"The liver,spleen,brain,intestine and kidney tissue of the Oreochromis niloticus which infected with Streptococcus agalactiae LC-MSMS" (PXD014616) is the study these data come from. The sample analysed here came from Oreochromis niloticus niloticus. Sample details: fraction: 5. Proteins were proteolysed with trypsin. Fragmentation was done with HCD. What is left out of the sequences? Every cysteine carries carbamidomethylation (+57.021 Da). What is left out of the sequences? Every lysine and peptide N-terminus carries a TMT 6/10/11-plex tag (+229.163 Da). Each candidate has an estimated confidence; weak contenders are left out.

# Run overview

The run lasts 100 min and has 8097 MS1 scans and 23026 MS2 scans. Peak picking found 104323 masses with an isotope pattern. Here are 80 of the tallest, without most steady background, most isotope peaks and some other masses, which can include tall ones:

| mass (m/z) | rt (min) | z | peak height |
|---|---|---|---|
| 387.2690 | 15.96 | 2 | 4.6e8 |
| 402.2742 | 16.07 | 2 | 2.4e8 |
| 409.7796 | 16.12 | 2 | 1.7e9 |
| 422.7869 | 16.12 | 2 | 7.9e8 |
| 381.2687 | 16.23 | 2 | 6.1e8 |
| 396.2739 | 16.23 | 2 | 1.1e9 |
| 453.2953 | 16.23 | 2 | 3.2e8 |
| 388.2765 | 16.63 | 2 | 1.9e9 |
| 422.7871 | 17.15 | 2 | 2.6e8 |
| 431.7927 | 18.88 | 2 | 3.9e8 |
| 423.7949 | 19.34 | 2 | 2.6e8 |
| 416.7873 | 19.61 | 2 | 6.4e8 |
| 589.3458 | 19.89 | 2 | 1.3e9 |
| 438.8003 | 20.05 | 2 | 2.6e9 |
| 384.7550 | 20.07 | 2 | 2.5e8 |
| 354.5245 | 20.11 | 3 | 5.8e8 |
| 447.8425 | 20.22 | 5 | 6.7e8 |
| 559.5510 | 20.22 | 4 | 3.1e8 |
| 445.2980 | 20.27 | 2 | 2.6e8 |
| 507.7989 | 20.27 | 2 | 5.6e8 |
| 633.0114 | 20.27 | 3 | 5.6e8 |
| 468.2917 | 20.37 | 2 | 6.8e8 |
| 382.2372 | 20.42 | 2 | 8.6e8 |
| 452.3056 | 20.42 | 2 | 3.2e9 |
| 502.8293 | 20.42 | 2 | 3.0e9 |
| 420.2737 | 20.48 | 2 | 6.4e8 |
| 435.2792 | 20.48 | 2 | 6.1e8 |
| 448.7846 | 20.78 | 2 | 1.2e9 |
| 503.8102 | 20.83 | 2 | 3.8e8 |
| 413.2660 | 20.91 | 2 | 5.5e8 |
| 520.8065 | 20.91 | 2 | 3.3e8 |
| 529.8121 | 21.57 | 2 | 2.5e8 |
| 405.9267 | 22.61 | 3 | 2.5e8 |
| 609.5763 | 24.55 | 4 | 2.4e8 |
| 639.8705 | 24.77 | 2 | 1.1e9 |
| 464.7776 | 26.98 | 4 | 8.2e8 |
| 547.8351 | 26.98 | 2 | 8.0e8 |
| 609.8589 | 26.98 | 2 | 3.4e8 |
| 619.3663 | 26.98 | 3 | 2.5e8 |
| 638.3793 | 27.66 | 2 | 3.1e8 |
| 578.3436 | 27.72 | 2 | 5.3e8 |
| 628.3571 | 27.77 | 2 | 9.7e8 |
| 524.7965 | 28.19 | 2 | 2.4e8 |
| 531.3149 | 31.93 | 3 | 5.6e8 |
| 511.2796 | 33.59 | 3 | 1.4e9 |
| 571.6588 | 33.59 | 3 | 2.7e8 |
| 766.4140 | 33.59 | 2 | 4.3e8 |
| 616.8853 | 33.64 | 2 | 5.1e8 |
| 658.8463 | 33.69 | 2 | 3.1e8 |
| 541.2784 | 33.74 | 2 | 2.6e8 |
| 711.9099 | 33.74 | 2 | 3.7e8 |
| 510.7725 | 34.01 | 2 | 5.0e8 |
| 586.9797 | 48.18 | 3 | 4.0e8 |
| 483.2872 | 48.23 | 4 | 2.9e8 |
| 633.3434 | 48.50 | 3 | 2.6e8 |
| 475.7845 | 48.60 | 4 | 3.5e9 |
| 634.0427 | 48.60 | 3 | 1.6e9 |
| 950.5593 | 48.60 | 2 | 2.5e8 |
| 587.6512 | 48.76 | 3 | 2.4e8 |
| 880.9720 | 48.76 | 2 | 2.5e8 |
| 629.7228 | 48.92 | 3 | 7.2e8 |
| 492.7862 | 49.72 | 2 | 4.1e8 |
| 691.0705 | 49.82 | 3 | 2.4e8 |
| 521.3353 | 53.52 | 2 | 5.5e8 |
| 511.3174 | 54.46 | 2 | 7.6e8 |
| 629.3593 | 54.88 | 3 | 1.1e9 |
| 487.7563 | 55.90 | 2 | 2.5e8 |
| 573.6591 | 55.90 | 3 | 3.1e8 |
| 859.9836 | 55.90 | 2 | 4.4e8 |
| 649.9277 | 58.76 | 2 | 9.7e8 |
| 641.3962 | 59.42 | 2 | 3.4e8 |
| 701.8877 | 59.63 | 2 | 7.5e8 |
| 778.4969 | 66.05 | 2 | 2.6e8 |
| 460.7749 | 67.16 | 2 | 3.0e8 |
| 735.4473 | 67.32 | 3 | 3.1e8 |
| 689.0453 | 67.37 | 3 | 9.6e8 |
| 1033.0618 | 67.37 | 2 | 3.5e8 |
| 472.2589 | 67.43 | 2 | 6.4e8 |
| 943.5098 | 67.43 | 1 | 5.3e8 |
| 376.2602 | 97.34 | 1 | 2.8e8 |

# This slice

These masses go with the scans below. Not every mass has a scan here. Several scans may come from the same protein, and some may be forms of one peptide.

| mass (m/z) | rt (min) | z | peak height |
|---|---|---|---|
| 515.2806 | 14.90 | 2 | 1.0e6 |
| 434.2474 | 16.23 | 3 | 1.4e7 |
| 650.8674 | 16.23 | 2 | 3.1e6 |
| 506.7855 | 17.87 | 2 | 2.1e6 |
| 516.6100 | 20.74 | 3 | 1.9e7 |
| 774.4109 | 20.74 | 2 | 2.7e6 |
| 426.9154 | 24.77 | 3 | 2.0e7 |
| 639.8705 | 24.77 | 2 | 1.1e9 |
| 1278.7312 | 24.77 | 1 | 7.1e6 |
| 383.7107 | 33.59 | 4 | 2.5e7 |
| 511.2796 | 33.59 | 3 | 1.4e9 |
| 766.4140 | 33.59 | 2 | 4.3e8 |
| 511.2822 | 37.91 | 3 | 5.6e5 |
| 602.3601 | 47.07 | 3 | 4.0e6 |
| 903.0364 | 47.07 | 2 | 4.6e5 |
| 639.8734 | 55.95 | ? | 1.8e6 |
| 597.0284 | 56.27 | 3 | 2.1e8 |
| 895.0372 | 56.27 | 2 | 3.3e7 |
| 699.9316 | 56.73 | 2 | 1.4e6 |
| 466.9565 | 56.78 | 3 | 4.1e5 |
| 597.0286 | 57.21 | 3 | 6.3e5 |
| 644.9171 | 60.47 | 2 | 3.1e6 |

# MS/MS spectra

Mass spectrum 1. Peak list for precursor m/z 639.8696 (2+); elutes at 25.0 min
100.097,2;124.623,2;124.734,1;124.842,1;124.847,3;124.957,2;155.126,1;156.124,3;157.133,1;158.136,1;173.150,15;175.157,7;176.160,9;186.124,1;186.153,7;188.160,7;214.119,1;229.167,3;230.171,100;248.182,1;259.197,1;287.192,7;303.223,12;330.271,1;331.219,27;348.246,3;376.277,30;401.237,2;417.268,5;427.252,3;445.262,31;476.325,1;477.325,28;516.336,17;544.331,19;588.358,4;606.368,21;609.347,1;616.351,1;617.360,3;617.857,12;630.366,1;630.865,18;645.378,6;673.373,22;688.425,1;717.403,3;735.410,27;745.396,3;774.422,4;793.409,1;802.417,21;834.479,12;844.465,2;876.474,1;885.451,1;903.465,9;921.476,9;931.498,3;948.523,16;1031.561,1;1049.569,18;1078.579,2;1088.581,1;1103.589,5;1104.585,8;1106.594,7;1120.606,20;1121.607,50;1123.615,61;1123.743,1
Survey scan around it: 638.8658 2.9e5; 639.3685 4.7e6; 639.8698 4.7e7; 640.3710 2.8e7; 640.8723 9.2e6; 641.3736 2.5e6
Peptide: TNVEETK, 99%
Matched peaks: 376.277 = y1, 477.325 = y2, 606.368 = y3, 735.410 = y4, 834.479 = y5, 948.523 = y6, 331.219 = b1, 445.262 = b2, 544.331 = b3, 673.373 = b4, 802.417 = b5, 903.465 = b6, 588.358 = y3-H2O, 717.403 = y4-H2O, 931.498 = y6-NH3, 427.252 = b2-H2O, 885.451 = b6-H2O, 303.223 = a1, 417.268 = a2, 516.336 = a3, 645.378 = a4, 774.422 = a5, 630.865 = precursor-H2O(2+), 186.124 = int NV-CO, 214.119 = int NV, 230.171 = whole tag

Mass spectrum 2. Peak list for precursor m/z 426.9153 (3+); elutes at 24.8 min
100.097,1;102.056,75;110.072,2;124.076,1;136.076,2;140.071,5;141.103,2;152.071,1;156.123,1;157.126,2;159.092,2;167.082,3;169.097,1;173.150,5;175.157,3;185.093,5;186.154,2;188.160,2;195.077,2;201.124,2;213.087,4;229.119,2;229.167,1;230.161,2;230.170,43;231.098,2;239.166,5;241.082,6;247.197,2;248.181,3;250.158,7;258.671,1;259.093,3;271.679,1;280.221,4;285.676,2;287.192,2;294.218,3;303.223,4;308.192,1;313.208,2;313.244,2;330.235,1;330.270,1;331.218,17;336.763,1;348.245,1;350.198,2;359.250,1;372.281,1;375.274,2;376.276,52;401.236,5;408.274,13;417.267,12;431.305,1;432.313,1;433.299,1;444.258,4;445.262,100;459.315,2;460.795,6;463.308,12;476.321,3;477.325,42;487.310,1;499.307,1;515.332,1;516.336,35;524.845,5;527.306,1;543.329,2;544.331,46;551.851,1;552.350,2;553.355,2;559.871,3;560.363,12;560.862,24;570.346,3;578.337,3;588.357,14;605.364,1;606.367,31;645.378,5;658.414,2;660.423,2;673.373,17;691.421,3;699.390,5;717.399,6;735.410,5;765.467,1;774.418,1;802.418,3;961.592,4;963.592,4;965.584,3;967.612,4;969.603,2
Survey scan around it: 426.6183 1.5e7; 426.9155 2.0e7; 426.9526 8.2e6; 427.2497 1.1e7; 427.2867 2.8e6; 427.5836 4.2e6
The same neutral mass as scan 1, in a different charge state and at about the same time. The peaks in common include scan 1's b2, b3, b4, b5, y1, y2, y3 and y4.
Peptide: TNVEETK, 98%
Matched peaks: 376.276 = y1, 477.325 = y2, 239.166 = y2(2+), 606.367 = y3, 735.410 = y4, 331.218 = b1, 445.262 = b2, 544.331 = b3, 673.373 = b4, 802.418 = b5, 359.250 = y1-NH3, 459.315 = y2-H2O, 230.161 = y2-H2O(2+), 588.357 = y3-H2O, 717.399 = y4-H2O, 527.306 = b3-NH3, 303.223 = a1, 417.267 = a2, 516.336 = a3, 645.378 = a4, 774.418 = a5, 201.124 = int VE-CO, 213.087 = int ET-H2O, 229.119 = int VE, 231.098 = int ET, 241.082 = int EE-H2O, 259.093 = int EE, 102.056 = imm(E), 230.170 = whole tag

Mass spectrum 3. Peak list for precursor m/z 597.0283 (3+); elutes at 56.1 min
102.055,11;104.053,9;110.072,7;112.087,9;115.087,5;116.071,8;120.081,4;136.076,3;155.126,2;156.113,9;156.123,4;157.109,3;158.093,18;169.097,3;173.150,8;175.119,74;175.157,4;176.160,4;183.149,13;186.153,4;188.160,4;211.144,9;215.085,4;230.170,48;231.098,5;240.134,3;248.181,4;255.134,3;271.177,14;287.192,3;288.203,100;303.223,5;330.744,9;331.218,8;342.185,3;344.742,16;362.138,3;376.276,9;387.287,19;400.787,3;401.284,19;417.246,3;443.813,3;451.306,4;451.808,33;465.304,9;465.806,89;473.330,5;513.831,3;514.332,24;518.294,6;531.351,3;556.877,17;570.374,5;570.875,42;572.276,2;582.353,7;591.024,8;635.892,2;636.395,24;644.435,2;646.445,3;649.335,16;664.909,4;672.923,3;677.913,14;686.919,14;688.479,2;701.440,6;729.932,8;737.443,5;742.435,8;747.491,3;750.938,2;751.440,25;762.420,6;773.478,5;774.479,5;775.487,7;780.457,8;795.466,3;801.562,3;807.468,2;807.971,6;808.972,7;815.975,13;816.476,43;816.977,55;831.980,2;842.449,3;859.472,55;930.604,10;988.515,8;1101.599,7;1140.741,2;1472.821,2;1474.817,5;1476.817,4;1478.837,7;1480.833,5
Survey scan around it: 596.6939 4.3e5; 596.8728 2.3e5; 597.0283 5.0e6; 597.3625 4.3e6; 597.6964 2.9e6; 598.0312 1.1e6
Peptide: TKLEPIMTELR, 99%
Matched peaks: 175.119 = y1, 288.203 = y2, 417.246 = y3, 518.294 = y4, 649.335 = y5, 762.420 = y6, 859.472 = y7, 988.515 = y8, 1101.599 = y9, 729.932 = y10(2+), 331.218 = b1, 688.479 = b2, 344.742 = b2(2+), 801.562 = b3, 401.284 = b3(2+), 930.604 = b4, 465.806 = b4(2+), 514.332 = b5(2+), 1140.741 = b6, 570.875 = b6(2+), 636.395 = b7(2+), 686.919 = b8(2+), 751.440 = b9(2+), 157.109 = y1-H2O, 158.093 = y1-NH3, 271.177 = y2-NH3, 842.449 = y7-NH3, 677.913 = b8-H2O(2+), 742.435 = b9-H2O(2+), 303.223 = a1, 591.024 = precursor-H2O(3+), 183.149 = int PI-CO, 211.144 = int PI, 231.098 = int TE, 342.185 = int PIM, 362.138 = int MTE, 572.276 = int PIMTE, 102.055 = imm(E), 104.053 = imm(M), 112.087 = imm(R-NH3), 230.170 = whole tag

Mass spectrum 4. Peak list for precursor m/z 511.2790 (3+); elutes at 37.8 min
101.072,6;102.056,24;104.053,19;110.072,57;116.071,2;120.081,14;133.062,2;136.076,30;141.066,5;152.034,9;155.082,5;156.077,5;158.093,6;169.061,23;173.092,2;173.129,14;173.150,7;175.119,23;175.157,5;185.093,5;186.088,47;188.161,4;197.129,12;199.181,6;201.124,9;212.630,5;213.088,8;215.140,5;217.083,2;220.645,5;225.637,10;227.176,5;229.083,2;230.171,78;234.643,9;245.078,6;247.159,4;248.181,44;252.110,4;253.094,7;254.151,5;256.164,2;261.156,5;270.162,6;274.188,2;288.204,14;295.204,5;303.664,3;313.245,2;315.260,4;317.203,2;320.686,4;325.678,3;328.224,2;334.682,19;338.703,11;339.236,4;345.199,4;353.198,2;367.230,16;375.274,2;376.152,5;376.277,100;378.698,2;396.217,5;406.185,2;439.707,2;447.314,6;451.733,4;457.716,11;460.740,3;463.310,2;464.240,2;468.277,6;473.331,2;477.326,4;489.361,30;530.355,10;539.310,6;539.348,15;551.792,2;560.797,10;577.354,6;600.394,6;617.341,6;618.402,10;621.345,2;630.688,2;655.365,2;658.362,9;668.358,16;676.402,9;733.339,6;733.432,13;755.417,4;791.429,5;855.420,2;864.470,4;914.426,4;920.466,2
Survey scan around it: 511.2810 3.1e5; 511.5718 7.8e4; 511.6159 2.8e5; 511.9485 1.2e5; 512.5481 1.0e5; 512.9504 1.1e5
Peptide: HTAEMDELK, 99%
Matched peaks: 376.277 = y1, 489.361 = y2, 618.402 = y3, 733.432 = y4, 864.470 = y5, 367.230 = b1, 468.277 = b2, 234.643 = b2(2+), 539.310 = b3, 270.162 = b3(2+), 668.358 = b4, 334.682 = b4(2+), 914.426 = b6, 457.716 = b6(2+), 600.394 = y3-H2O, 225.637 = b2-H2O(2+), 261.156 = b3-H2O(2+), 325.678 = b4-H2O(2+), 339.236 = a1, 102.056 = imm(E), 104.053 = imm(M), 110.072 = imm(H), 230.171 = whole tag

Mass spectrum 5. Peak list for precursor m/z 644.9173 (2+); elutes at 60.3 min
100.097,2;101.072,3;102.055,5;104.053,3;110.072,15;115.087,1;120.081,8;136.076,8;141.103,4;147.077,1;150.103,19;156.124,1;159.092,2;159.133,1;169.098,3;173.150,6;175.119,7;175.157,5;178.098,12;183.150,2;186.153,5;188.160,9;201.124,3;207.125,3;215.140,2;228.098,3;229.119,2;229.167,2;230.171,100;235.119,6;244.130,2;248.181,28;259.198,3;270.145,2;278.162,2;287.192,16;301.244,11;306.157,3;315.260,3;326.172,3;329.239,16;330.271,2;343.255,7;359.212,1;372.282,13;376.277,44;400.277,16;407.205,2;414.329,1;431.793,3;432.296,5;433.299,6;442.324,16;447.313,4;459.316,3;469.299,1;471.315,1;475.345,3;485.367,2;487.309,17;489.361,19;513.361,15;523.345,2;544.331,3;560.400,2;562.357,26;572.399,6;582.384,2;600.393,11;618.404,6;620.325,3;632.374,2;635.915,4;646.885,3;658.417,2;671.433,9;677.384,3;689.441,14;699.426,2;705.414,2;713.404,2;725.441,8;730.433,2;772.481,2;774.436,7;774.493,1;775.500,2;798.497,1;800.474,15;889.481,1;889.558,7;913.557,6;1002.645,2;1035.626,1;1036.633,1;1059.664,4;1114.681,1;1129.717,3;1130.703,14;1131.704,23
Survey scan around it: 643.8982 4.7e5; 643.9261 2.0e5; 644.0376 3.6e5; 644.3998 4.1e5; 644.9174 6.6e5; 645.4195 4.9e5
Peptide: GISIAELK, 99%
Matched peaks: 376.277 = y1, 489.361 = y2, 618.404 = y3, 689.441 = y4, 889.558 = y6, 1002.645 = y7, 287.192 = b1, 400.277 = b2, 487.309 = b3, 600.393 = b4, 671.433 = b5, 800.474 = b6, 913.557 = b7, 469.299 = b3-H2O, 582.384 = b4-H2O, 259.198 = a1, 372.282 = a2, 459.316 = a3, 572.399 = a4, 772.481 = a6, 635.915 = precursor-H2O(2+), 102.055 = imm(E), 230.171 = whole tag
Probably mixed in: GIIGEVIK, 2+, precursor 643.93. Ions: 513.361 = b3, 699.426 = b5, 774.493 = y5, 798.497 = b6

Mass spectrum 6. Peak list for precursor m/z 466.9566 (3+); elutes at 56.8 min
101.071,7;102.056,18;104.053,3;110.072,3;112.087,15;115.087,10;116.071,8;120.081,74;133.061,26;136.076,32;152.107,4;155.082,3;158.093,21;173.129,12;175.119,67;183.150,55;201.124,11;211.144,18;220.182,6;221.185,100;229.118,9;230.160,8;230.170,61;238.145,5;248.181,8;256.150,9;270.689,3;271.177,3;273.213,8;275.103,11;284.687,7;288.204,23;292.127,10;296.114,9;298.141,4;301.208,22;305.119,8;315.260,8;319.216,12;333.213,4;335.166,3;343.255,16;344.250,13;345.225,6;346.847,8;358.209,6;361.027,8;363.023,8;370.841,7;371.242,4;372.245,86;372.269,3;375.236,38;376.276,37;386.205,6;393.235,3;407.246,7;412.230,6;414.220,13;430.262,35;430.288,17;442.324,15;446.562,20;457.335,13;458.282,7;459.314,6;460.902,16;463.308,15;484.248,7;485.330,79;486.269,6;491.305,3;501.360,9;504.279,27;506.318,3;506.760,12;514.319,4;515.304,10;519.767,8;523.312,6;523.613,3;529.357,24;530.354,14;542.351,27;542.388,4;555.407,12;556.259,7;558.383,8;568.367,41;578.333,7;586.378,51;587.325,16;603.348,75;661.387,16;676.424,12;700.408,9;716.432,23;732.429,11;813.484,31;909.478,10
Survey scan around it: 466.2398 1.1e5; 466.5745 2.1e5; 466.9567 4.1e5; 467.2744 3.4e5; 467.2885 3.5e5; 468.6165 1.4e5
Peptide: AALTPIVESIR, 99%
Matched peaks: 175.119 = y1, 288.204 = y2, 375.236 = y3, 504.279 = y4, 603.348 = y5, 716.432 = y6, 813.484 = y7, 407.246 = y7(2+), 301.208 = b1, 372.245 = b2, 485.330 = b3, 586.378 = b4, 158.093 = y1-NH3, 271.177 = y2-NH3, 358.209 = y3-NH3, 486.269 = y4-H2O, 568.367 = b4-H2O, 273.213 = a1, 344.250 = a2, 457.335 = a3, 558.383 = a4, 102.056 = imm(E), 112.087 = imm(R-NH3), 230.170 = whole tag

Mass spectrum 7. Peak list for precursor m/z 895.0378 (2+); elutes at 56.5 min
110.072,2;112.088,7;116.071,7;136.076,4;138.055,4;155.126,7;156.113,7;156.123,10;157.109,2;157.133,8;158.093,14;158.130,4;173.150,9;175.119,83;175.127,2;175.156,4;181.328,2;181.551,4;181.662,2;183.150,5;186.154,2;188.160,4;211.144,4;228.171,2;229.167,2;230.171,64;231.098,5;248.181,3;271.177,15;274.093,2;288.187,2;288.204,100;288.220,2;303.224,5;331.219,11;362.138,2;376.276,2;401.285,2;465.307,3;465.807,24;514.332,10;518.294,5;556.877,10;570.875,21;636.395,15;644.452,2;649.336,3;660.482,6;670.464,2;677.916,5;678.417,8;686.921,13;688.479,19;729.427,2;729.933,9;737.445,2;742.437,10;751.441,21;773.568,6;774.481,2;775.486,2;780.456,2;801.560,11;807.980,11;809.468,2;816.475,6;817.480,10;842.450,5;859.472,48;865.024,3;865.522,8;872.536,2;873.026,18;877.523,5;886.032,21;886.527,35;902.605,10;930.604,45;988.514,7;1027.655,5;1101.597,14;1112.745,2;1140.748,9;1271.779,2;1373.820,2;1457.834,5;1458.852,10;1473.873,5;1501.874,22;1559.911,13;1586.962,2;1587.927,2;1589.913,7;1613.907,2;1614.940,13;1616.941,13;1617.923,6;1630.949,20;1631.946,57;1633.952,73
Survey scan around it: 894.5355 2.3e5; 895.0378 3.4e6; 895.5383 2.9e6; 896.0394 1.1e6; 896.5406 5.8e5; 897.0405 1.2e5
The same neutral mass as scan 3, in a different charge state and at about the same time. The peaks in common include that scan's y1, y2, y4, y5, y7, y8, y9 and y10(2+).
Peptide: TKLEPIMTELR, 99%
Matched peaks: 175.119 = y1, 288.204 = y2, 518.294 = y4, 649.336 = y5, 859.472 = y7, 988.514 = y8, 1101.597 = y9, 1458.852 = y10, 729.933 = y10(2+), 331.219 = b1, 688.479 = b2, 801.560 = b3, 930.604 = b4, 1027.655 = b5, 514.332 = b5(2+), 1140.748 = b6, 570.875 = b6(2+), 1271.779 = b7, 636.395 = b7(2+), 686.921 = b8(2+), 1501.874 = b9, 751.441 = b9(2+), 807.980 = b10(2+), 157.109 = y1-H2O, 158.093 = y1-NH3, 271.177 = y2-NH3, 842.450 = y7-NH3, 670.464 = b2-H2O, 677.916 = b8-H2O(2+), 742.437 = b9-H2O(2+), 303.224 = a1, 660.482 = a2, 773.568 = a3, 902.605 = a4, 1112.745 = a6, 1473.873 = a9, 886.032 = precursor-H2O(2+), 886.527 = precursor-NH3(2+), 183.150 = int PI-CO, 211.144 = int PI, 231.098 = int TE, 362.138 = int MTE, 112.088 = imm(R-NH3), 230.171 = whole tag, 678.417 = b8-H2O(2+) 13C

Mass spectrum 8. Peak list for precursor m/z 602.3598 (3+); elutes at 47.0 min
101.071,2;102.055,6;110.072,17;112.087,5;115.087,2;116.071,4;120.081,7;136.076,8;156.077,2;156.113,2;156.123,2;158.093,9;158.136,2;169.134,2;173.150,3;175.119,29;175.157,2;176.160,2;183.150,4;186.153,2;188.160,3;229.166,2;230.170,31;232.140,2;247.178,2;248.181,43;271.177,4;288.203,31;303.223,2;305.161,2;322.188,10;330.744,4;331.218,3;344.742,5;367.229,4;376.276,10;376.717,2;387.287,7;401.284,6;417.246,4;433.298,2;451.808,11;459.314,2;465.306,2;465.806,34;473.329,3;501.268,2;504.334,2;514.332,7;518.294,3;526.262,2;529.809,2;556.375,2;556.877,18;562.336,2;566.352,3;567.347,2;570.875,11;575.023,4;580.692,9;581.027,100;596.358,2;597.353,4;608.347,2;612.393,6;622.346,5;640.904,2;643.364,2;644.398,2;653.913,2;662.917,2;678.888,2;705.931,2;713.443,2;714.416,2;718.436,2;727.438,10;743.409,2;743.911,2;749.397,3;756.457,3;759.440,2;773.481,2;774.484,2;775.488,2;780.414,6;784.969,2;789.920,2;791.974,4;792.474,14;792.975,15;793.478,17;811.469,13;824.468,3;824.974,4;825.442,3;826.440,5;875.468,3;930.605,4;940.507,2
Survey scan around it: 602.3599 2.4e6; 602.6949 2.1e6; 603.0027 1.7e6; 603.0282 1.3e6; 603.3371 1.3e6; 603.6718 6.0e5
Compared with scan 3, this peptide measures about 15.99 Da heavier. Shared peaks include scan 3's b4, b4(2+), b5(2+), b6(2+), y1, y2, y3 and y4. Moved by the same mass, divided by the ion's charge: scan 3's b7(2+) to 644.398, b9(2+) to 759.440, y7 to 875.468.
Peptide: TKLEPIM(ox)TELR, 99%
Matched peaks: 175.119 = y1, 288.203 = y2, 417.246 = y3, 518.294 = y4, 875.468 = y7, 331.218 = b1, 344.742 = b2(2+), 401.284 = b3(2+), 930.605 = b4, 465.806 = b4(2+), 514.332 = b5(2+), 570.875 = b6(2+), 644.398 = b7(2+), 759.440 = b9(2+), 158.093 = y1-NH3, 271.177 = y2-NH3, 501.268 = y4-NH3, 714.416 = y6-CH4SO, 811.469 = y7-CH4SO, 940.507 = y8-CH4SO, 303.223 = a1, 581.027 = precursor-CH4SO(3+), 596.358 = precursor-H2O(3+), 102.055 = imm(E), 112.087 = imm(R-NH3), 230.170 = whole tag

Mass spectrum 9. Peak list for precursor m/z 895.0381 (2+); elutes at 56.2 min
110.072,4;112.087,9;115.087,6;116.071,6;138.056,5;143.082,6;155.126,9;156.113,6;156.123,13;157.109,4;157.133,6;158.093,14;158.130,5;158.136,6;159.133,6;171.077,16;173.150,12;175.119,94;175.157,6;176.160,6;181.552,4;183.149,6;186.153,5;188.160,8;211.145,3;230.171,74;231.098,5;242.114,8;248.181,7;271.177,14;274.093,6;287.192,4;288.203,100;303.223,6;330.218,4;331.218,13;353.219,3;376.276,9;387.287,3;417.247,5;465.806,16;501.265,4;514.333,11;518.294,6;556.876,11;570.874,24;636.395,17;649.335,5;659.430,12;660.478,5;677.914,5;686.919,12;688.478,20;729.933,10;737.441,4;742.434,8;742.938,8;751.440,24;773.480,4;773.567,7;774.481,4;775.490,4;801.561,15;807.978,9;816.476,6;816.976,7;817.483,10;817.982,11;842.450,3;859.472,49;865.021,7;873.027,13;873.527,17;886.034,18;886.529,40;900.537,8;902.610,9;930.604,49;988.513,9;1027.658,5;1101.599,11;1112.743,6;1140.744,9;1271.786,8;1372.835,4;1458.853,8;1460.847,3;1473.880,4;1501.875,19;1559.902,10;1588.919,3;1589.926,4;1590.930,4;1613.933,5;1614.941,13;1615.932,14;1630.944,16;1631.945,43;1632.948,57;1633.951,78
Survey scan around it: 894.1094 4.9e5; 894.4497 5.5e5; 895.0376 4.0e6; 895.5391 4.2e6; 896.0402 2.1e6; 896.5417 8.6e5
Same precursor as scan 7 and at about the same time. Shared peaks include that scan's y2, y4, y5, y7, y8, y9, y10 and y10(2+).
Peptide: TKLEPIMTELR, 99%
Matched peaks: 175.119 = y1, 288.203 = y2, 417.247 = y3, 518.294 = y4, 649.335 = y5, 859.472 = y7, 988.513 = y8, 1101.599 = y9, 1458.853 = y10, 729.933 = y10(2+), 331.218 = b1, 688.478 = b2, 801.561 = b3, 930.604 = b4, 1027.658 = b5, 514.333 = b5(2+), 1140.744 = b6, 570.874 = b6(2+), 1271.786 = b7, 636.395 = b7(2+), 1372.835 = b8, 686.919 = b8(2+), 1501.875 = b9, 751.440 = b9(2+), 807.978 = b10(2+), 157.109 = y1-H2O, 158.093 = y1-NH3, 271.177 = y2-NH3, 501.265 = y4-NH3, 842.450 = y7-NH3, 677.914 = b8-H2O(2+), 742.434 = b9-H2O(2+), 303.223 = a1, 660.478 = a2, 773.567 = a3, 902.610 = a4, 1112.743 = a6, 1473.880 = a9, 886.034 = precursor-H2O(2+), 886.529 = precursor-NH3(2+), 183.149 = int PI-CO, 211.145 = int PI, 231.098 = int TE, 112.087 = imm(R-NH3), 230.171 = whole tag, 742.938 = b9-H2O(2+) 13C

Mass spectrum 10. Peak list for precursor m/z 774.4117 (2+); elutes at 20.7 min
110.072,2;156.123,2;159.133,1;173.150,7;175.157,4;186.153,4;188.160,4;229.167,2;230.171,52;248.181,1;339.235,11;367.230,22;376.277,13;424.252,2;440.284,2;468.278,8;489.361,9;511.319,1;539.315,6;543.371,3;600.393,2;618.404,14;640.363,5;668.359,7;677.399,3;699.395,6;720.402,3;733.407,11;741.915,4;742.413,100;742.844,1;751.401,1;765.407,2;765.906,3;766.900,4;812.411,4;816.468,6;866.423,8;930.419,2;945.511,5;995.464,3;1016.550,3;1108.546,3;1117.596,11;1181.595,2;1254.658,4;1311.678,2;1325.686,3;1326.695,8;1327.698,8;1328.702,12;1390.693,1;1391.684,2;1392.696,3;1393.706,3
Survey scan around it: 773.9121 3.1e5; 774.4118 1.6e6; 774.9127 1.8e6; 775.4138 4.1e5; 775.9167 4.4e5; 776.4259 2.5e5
Relative to scan 4, the neutral mass is about 15.99 Da heavier. Shared peaks include that scan's b1, b2, b3, b4, y1, y2 and y3. Shifted by that mass: scan 4's b6 to 930.419.
Peptide: HTAEM(ox)DELK, 99%
Matched peaks: 376.277 = y1, 489.361 = y2, 618.404 = y3, 1181.595 = y8, 367.230 = b1, 468.278 = b2, 539.315 = b3, 668.359 = b4, 930.419 = b6, 600.393 = y3-H2O, 816.468 = y5-CH4SO, 945.511 = y6-CH4SO, 1016.550 = y7-CH4SO, 1117.596 = y8-CH4SO, 751.401 = b5-CH4SO, 866.423 = b6-CH4SO, 995.464 = b7-CH4SO, 1108.546 = b8-CH4SO, 339.235 = a1, 440.284 = a2, 511.319 = a3, 640.363 = a4, 742.413 = precursor-CH4SO(2+), 765.407 = precursor-H2O(2+), 765.906 = precursor-NH3(2+), 110.072 = imm(H), 230.171 = whole tag

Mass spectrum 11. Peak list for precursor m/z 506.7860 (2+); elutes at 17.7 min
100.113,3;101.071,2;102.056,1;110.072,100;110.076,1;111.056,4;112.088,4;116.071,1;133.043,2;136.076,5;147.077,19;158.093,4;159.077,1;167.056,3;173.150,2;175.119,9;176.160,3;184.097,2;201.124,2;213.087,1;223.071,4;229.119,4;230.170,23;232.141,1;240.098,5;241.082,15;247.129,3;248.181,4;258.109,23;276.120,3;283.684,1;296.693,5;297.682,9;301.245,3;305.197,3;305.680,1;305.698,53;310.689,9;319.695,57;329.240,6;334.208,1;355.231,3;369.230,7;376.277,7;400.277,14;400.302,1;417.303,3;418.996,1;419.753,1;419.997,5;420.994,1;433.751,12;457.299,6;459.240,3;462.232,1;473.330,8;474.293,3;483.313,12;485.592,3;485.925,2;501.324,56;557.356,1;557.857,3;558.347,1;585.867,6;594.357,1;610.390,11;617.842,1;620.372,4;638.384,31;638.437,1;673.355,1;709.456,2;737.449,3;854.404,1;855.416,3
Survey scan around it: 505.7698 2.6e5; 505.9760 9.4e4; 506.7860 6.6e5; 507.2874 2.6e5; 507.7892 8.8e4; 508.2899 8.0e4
Peptide: VATHVEQ, 95%
Matched peaks: 147.077 = y1, 276.120 = y2, 329.240 = b1, 400.277 = b2, 501.324 = b3, 638.384 = b4, 319.695 = b4(2+), 737.449 = b5, 369.230 = b5(2+), 433.751 = b6(2+), 258.109 = y2-H2O, 483.313 = b3-H2O, 620.372 = b4-H2O, 310.689 = b4-H2O(2+), 301.245 = a1, 473.330 = a3, 610.390 = a4, 709.456 = a5, 201.124 = int VE-CO, 229.119 = int VE, 101.071 = imm(Q), 102.056 = imm(E), 110.072 = imm(H), 230.170 = whole tag

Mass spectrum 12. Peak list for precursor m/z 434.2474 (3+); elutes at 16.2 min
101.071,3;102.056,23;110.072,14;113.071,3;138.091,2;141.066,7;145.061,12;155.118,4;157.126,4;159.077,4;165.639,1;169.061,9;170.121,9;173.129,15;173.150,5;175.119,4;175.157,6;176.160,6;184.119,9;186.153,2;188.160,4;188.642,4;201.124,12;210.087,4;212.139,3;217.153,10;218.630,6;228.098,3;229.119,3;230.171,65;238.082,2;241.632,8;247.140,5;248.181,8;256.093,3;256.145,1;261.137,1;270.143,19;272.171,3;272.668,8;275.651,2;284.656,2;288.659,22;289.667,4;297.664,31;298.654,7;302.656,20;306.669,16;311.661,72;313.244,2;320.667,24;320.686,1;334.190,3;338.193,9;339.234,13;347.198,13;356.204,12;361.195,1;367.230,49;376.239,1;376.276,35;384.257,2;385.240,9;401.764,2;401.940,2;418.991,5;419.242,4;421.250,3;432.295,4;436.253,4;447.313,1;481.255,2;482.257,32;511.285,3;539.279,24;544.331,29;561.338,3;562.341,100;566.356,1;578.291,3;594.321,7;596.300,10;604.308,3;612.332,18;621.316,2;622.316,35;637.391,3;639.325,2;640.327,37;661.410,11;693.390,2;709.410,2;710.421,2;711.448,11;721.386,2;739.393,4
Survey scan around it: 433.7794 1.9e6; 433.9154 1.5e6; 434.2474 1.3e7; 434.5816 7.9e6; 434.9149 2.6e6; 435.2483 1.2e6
Peptide: HN(deam)GTVEGK, 99%
Matched peaks: 376.276 = y1, 188.642 = y1(2+), 217.153 = y2(2+), 562.341 = y3, 661.410 = y4, 367.230 = b1, 184.119 = b1(2+), 482.257 = b2, 241.632 = b2(2+), 539.279 = b3, 270.143 = b3(2+), 640.327 = b4, 320.667 = b4(2+), 739.393 = b5, 544.331 = y3-H2O, 272.668 = y3-H2O(2+), 261.137 = b3-H2O(2+), 622.316 = b4-H2O, 311.661 = b4-H2O(2+), 721.386 = b5-H2O, 361.195 = b5-H2O(2+), 339.234 = a1, 511.285 = a3, 612.332 = a4, 141.066 = int GT-H2O, 159.077 = int GT, 173.129 = int TV-CO, 201.124 = int TV, 229.119 = int VE, 102.056 = imm(E), 110.072 = imm(H), 230.171 = whole tag

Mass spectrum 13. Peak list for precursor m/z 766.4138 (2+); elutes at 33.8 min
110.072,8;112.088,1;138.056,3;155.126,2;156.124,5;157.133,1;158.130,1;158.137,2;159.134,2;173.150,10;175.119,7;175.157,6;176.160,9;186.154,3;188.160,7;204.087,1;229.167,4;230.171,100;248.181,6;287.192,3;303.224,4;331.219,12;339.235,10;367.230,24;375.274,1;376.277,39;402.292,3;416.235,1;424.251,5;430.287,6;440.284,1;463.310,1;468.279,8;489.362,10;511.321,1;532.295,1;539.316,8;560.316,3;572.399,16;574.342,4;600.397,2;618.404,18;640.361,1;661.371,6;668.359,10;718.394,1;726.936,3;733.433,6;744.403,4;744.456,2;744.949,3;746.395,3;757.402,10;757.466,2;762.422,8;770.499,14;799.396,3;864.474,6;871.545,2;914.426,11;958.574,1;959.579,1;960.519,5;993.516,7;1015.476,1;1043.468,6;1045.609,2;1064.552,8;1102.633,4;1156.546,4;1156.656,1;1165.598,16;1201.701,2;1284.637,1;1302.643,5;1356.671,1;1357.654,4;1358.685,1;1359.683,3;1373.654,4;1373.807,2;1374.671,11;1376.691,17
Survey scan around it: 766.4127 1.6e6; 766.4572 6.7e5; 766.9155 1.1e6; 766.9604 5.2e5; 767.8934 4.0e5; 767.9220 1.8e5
The same neutral mass as scan 4, at another charge, but 4 min earlier. The peaks in common include that scan's b3, b4, b6, y1, y2, y3, y4 and y5.
Peptide: HTAEMDELK, 99%
Matched peaks: 376.277 = y1, 489.362 = y2, 618.404 = y3, 733.433 = y4, 864.474 = y5, 993.516 = y6, 1064.552 = y7, 1165.598 = y8, 367.230 = b1, 468.279 = b2, 539.316 = b3, 668.359 = b4, 799.396 = b5, 914.426 = b6, 1043.468 = b7, 1156.546 = b8, 600.397 = y3-H2O, 339.235 = a1, 440.284 = a2, 511.321 = a3, 640.361 = a4, 1015.476 = a7, 110.072 = imm(H), 230.171 = whole tag
Probably mixed in: TVGSSTPTPVK, 2+, precursor 766.46. Ions: 430.287 = b2, 572.399 = y3, 574.342 = b4, 661.371 = b5, 762.422 = b6, 770.499 = y5, 871.545 = y6, 958.574 = y7, 960.519 = b8, 1045.609 = y8, 1102.633 = y9, 1201.701 = y10

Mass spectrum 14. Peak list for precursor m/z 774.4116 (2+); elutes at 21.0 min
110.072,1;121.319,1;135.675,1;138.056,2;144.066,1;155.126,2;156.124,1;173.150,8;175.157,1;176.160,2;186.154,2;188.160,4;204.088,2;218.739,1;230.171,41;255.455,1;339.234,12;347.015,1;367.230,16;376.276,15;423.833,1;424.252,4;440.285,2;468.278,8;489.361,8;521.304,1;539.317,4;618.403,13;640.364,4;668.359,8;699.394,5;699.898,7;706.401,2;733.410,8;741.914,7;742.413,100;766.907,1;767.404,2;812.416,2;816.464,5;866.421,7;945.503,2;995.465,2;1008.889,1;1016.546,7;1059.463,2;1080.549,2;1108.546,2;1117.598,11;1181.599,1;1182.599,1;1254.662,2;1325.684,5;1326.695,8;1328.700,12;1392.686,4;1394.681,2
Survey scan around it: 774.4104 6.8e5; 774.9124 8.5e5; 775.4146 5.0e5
The same precursor as scan 10 and at about the same time. The peaks in common include scan 10's b1, b2, b3, b4, y1, y2, y3 and y8.
Peptide: HTAEM(ox)DELK, 99%
Matched peaks: 376.276 = y1, 489.361 = y2, 618.403 = y3, 1080.549 = y7, 1181.599 = y8, 367.230 = b1, 468.278 = b2, 539.317 = b3, 668.359 = b4, 1059.463 = b7, 816.464 = y5-CH4SO, 1016.546 = y7-CH4SO, 1117.598 = y8-CH4SO, 521.304 = b3-H2O, 866.421 = b6-CH4SO, 995.465 = b7-CH4SO, 1108.546 = b8-CH4SO, 339.234 = a1, 440.285 = a2, 640.364 = a4, 742.413 = precursor-CH4SO(2+), 110.072 = imm(H), 230.171 = whole tag, 1182.599 = y8 13C

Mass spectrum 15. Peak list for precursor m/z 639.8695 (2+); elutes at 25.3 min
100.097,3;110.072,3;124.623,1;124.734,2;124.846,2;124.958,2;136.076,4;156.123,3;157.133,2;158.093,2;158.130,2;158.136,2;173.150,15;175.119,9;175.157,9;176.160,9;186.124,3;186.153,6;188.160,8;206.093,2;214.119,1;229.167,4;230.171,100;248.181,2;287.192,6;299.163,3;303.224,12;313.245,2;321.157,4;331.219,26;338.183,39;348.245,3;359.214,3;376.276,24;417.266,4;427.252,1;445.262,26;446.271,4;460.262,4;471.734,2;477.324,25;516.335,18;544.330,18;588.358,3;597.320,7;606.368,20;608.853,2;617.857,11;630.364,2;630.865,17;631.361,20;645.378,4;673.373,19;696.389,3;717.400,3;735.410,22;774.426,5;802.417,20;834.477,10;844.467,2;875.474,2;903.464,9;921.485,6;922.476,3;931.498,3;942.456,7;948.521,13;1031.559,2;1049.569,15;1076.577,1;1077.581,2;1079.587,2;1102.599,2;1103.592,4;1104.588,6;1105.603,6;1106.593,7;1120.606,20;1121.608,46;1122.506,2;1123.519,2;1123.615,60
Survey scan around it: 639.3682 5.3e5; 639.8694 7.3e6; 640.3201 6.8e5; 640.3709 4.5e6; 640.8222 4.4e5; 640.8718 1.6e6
Same precursor as scan 1 and at about the same time. Recurring here: scan 1's b5, b6, y1, y2, y3, y4, y5 and y6.
Peptide: TNVEETK, 99%
Matched peaks: 376.276 = y1, 477.324 = y2, 606.368 = y3, 735.410 = y4, 834.477 = y5, 948.521 = y6, 331.219 = b1, 445.262 = b2, 544.330 = b3, 673.373 = b4, 802.417 = b5, 903.464 = b6, 588.358 = y3-H2O, 717.400 = y4-H2O, 931.498 = y6-NH3, 427.252 = b2-H2O, 303.224 = a1, 417.266 = a2, 516.335 = a3, 645.378 = a4, 774.426 = a5, 875.474 = a6, 630.865 = precursor-H2O(2+), 631.361 = precursor-NH3(2+), 230.171 = whole tag

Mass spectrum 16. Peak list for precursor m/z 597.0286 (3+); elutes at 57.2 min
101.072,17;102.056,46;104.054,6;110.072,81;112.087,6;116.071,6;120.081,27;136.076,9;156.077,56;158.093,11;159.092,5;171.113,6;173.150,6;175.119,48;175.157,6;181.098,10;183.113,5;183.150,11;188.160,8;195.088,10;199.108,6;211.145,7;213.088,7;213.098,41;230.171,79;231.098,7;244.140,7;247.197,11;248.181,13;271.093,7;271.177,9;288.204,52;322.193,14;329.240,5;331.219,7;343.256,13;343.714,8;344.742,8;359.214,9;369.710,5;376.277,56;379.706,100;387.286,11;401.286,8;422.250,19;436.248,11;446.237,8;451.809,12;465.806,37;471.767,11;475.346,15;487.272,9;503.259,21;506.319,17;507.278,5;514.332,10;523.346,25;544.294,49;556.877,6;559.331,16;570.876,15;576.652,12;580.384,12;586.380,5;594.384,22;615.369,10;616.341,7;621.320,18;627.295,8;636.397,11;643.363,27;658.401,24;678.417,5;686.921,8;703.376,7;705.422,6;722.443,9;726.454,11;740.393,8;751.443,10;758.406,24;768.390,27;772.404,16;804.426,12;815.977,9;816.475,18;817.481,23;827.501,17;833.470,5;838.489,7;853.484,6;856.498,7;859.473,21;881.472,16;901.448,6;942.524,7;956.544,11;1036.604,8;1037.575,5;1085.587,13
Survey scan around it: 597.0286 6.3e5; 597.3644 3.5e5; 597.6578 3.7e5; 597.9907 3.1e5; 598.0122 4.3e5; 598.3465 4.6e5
Same precursor as scan 3. Recurring here: that scan's b5(2+), b6(2+), b7(2+), b8(2+), b9(2+), y1, y2 and y7.
Peptide: TKLEPIMTELR, 99%
Matched peaks: 175.119 = y1, 288.204 = y2, 859.473 = y7, 331.219 = b1, 344.742 = b2(2+), 401.286 = b3(2+), 465.806 = b4(2+), 514.332 = b5(2+), 570.876 = b6(2+), 636.397 = b7(2+), 686.921 = b8(2+), 751.443 = b9(2+), 158.093 = y1-NH3, 271.177 = y2-NH3, 102.056 = imm(E), 104.054 = imm(M), 112.087 = imm(R-NH3), 230.171 = whole tag
Probably mixed in: LYHDIAQQAFK, 3+, precursor 598.01. Ions: 376.277 = y1, 506.319 = b2, 523.346 = y2, 594.384 = y3, 722.443 = y4, 758.406 = b4, 942.524 = b6

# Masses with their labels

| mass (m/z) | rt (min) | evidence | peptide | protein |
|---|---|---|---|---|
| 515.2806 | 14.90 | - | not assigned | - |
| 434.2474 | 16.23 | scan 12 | HN(deam)GTVEGK | TBCB |
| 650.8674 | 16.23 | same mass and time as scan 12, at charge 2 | HN(deam)GTVEGK | TBCB |
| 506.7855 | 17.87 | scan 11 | VATHVEQ | Apolipoprotein A-Ib (I3KIR4) |
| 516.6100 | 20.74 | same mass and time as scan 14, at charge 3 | HTAEM(ox)DELK | Apolipoprotein A-Ib (I3KIR4) |
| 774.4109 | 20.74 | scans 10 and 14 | HTAEM(ox)DELK | Apolipoprotein A-Ib (I3KIR4) |
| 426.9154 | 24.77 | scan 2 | TNVEETK | Apolipoprotein A-Ib (I3KIR4) |
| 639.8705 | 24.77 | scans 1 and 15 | TNVEETK | Apolipoprotein A-Ib (I3KIR4) |
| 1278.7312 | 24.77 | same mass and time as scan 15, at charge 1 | TNVEETK | Apolipoprotein A-Ib (I3KIR4) |
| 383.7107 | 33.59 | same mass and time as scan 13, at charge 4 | HTAEMDELK | Apolipoprotein A-Ib (I3KIR4) |
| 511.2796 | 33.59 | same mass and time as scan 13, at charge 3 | HTAEMDELK | Apolipoprotein A-Ib (I3KIR4) |
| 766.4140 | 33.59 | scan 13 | HTAEMDELK | Apolipoprotein A-Ib (I3KIR4) |
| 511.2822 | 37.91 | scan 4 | HTAEMDELK | Apolipoprotein A-Ib (I3KIR4) |
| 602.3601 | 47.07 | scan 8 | TKLEPIM(ox)TELR | Apolipoprotein A-Ib (I3KIR4) |
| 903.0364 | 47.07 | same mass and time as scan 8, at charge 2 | TKLEPIM(ox)TELR | Apolipoprotein A-Ib (I3KIR4) |
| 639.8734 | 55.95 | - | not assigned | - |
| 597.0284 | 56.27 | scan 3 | TKLEPIMTELR | Apolipoprotein A-Ib (I3KIR4) |
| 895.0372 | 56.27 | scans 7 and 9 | TKLEPIMTELR | Apolipoprotein A-Ib (I3KIR4) |
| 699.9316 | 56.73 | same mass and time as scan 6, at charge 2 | AALTPIVESIR | Apolipoprotein A-Ib (I3KIR4) |
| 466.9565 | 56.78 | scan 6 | AALTPIVESIR | Apolipoprotein A-Ib (I3KIR4) |
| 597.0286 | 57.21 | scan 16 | TKLEPIMTELR | Apolipoprotein A-Ib (I3KIR4) |
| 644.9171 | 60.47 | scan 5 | GISIAELK | TBCB |

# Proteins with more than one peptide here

- Scans 1, 2, 3, 4, 6, 7, 8, 9, 10, 11, 13, 14, 15 and 16: 5 peptides of Apolipoprotein A-Ib (LOC100708634, I3KIR4). These scans cover residues 150-169, 174-191 and 194-200 of its 263 residues.
- Scans 5 and 12: 2 peptides of Tubulin folding cofactor B (TBCB, A0A669EI37). These scans cover residues 33-40 and 206-213 of its 246 residues.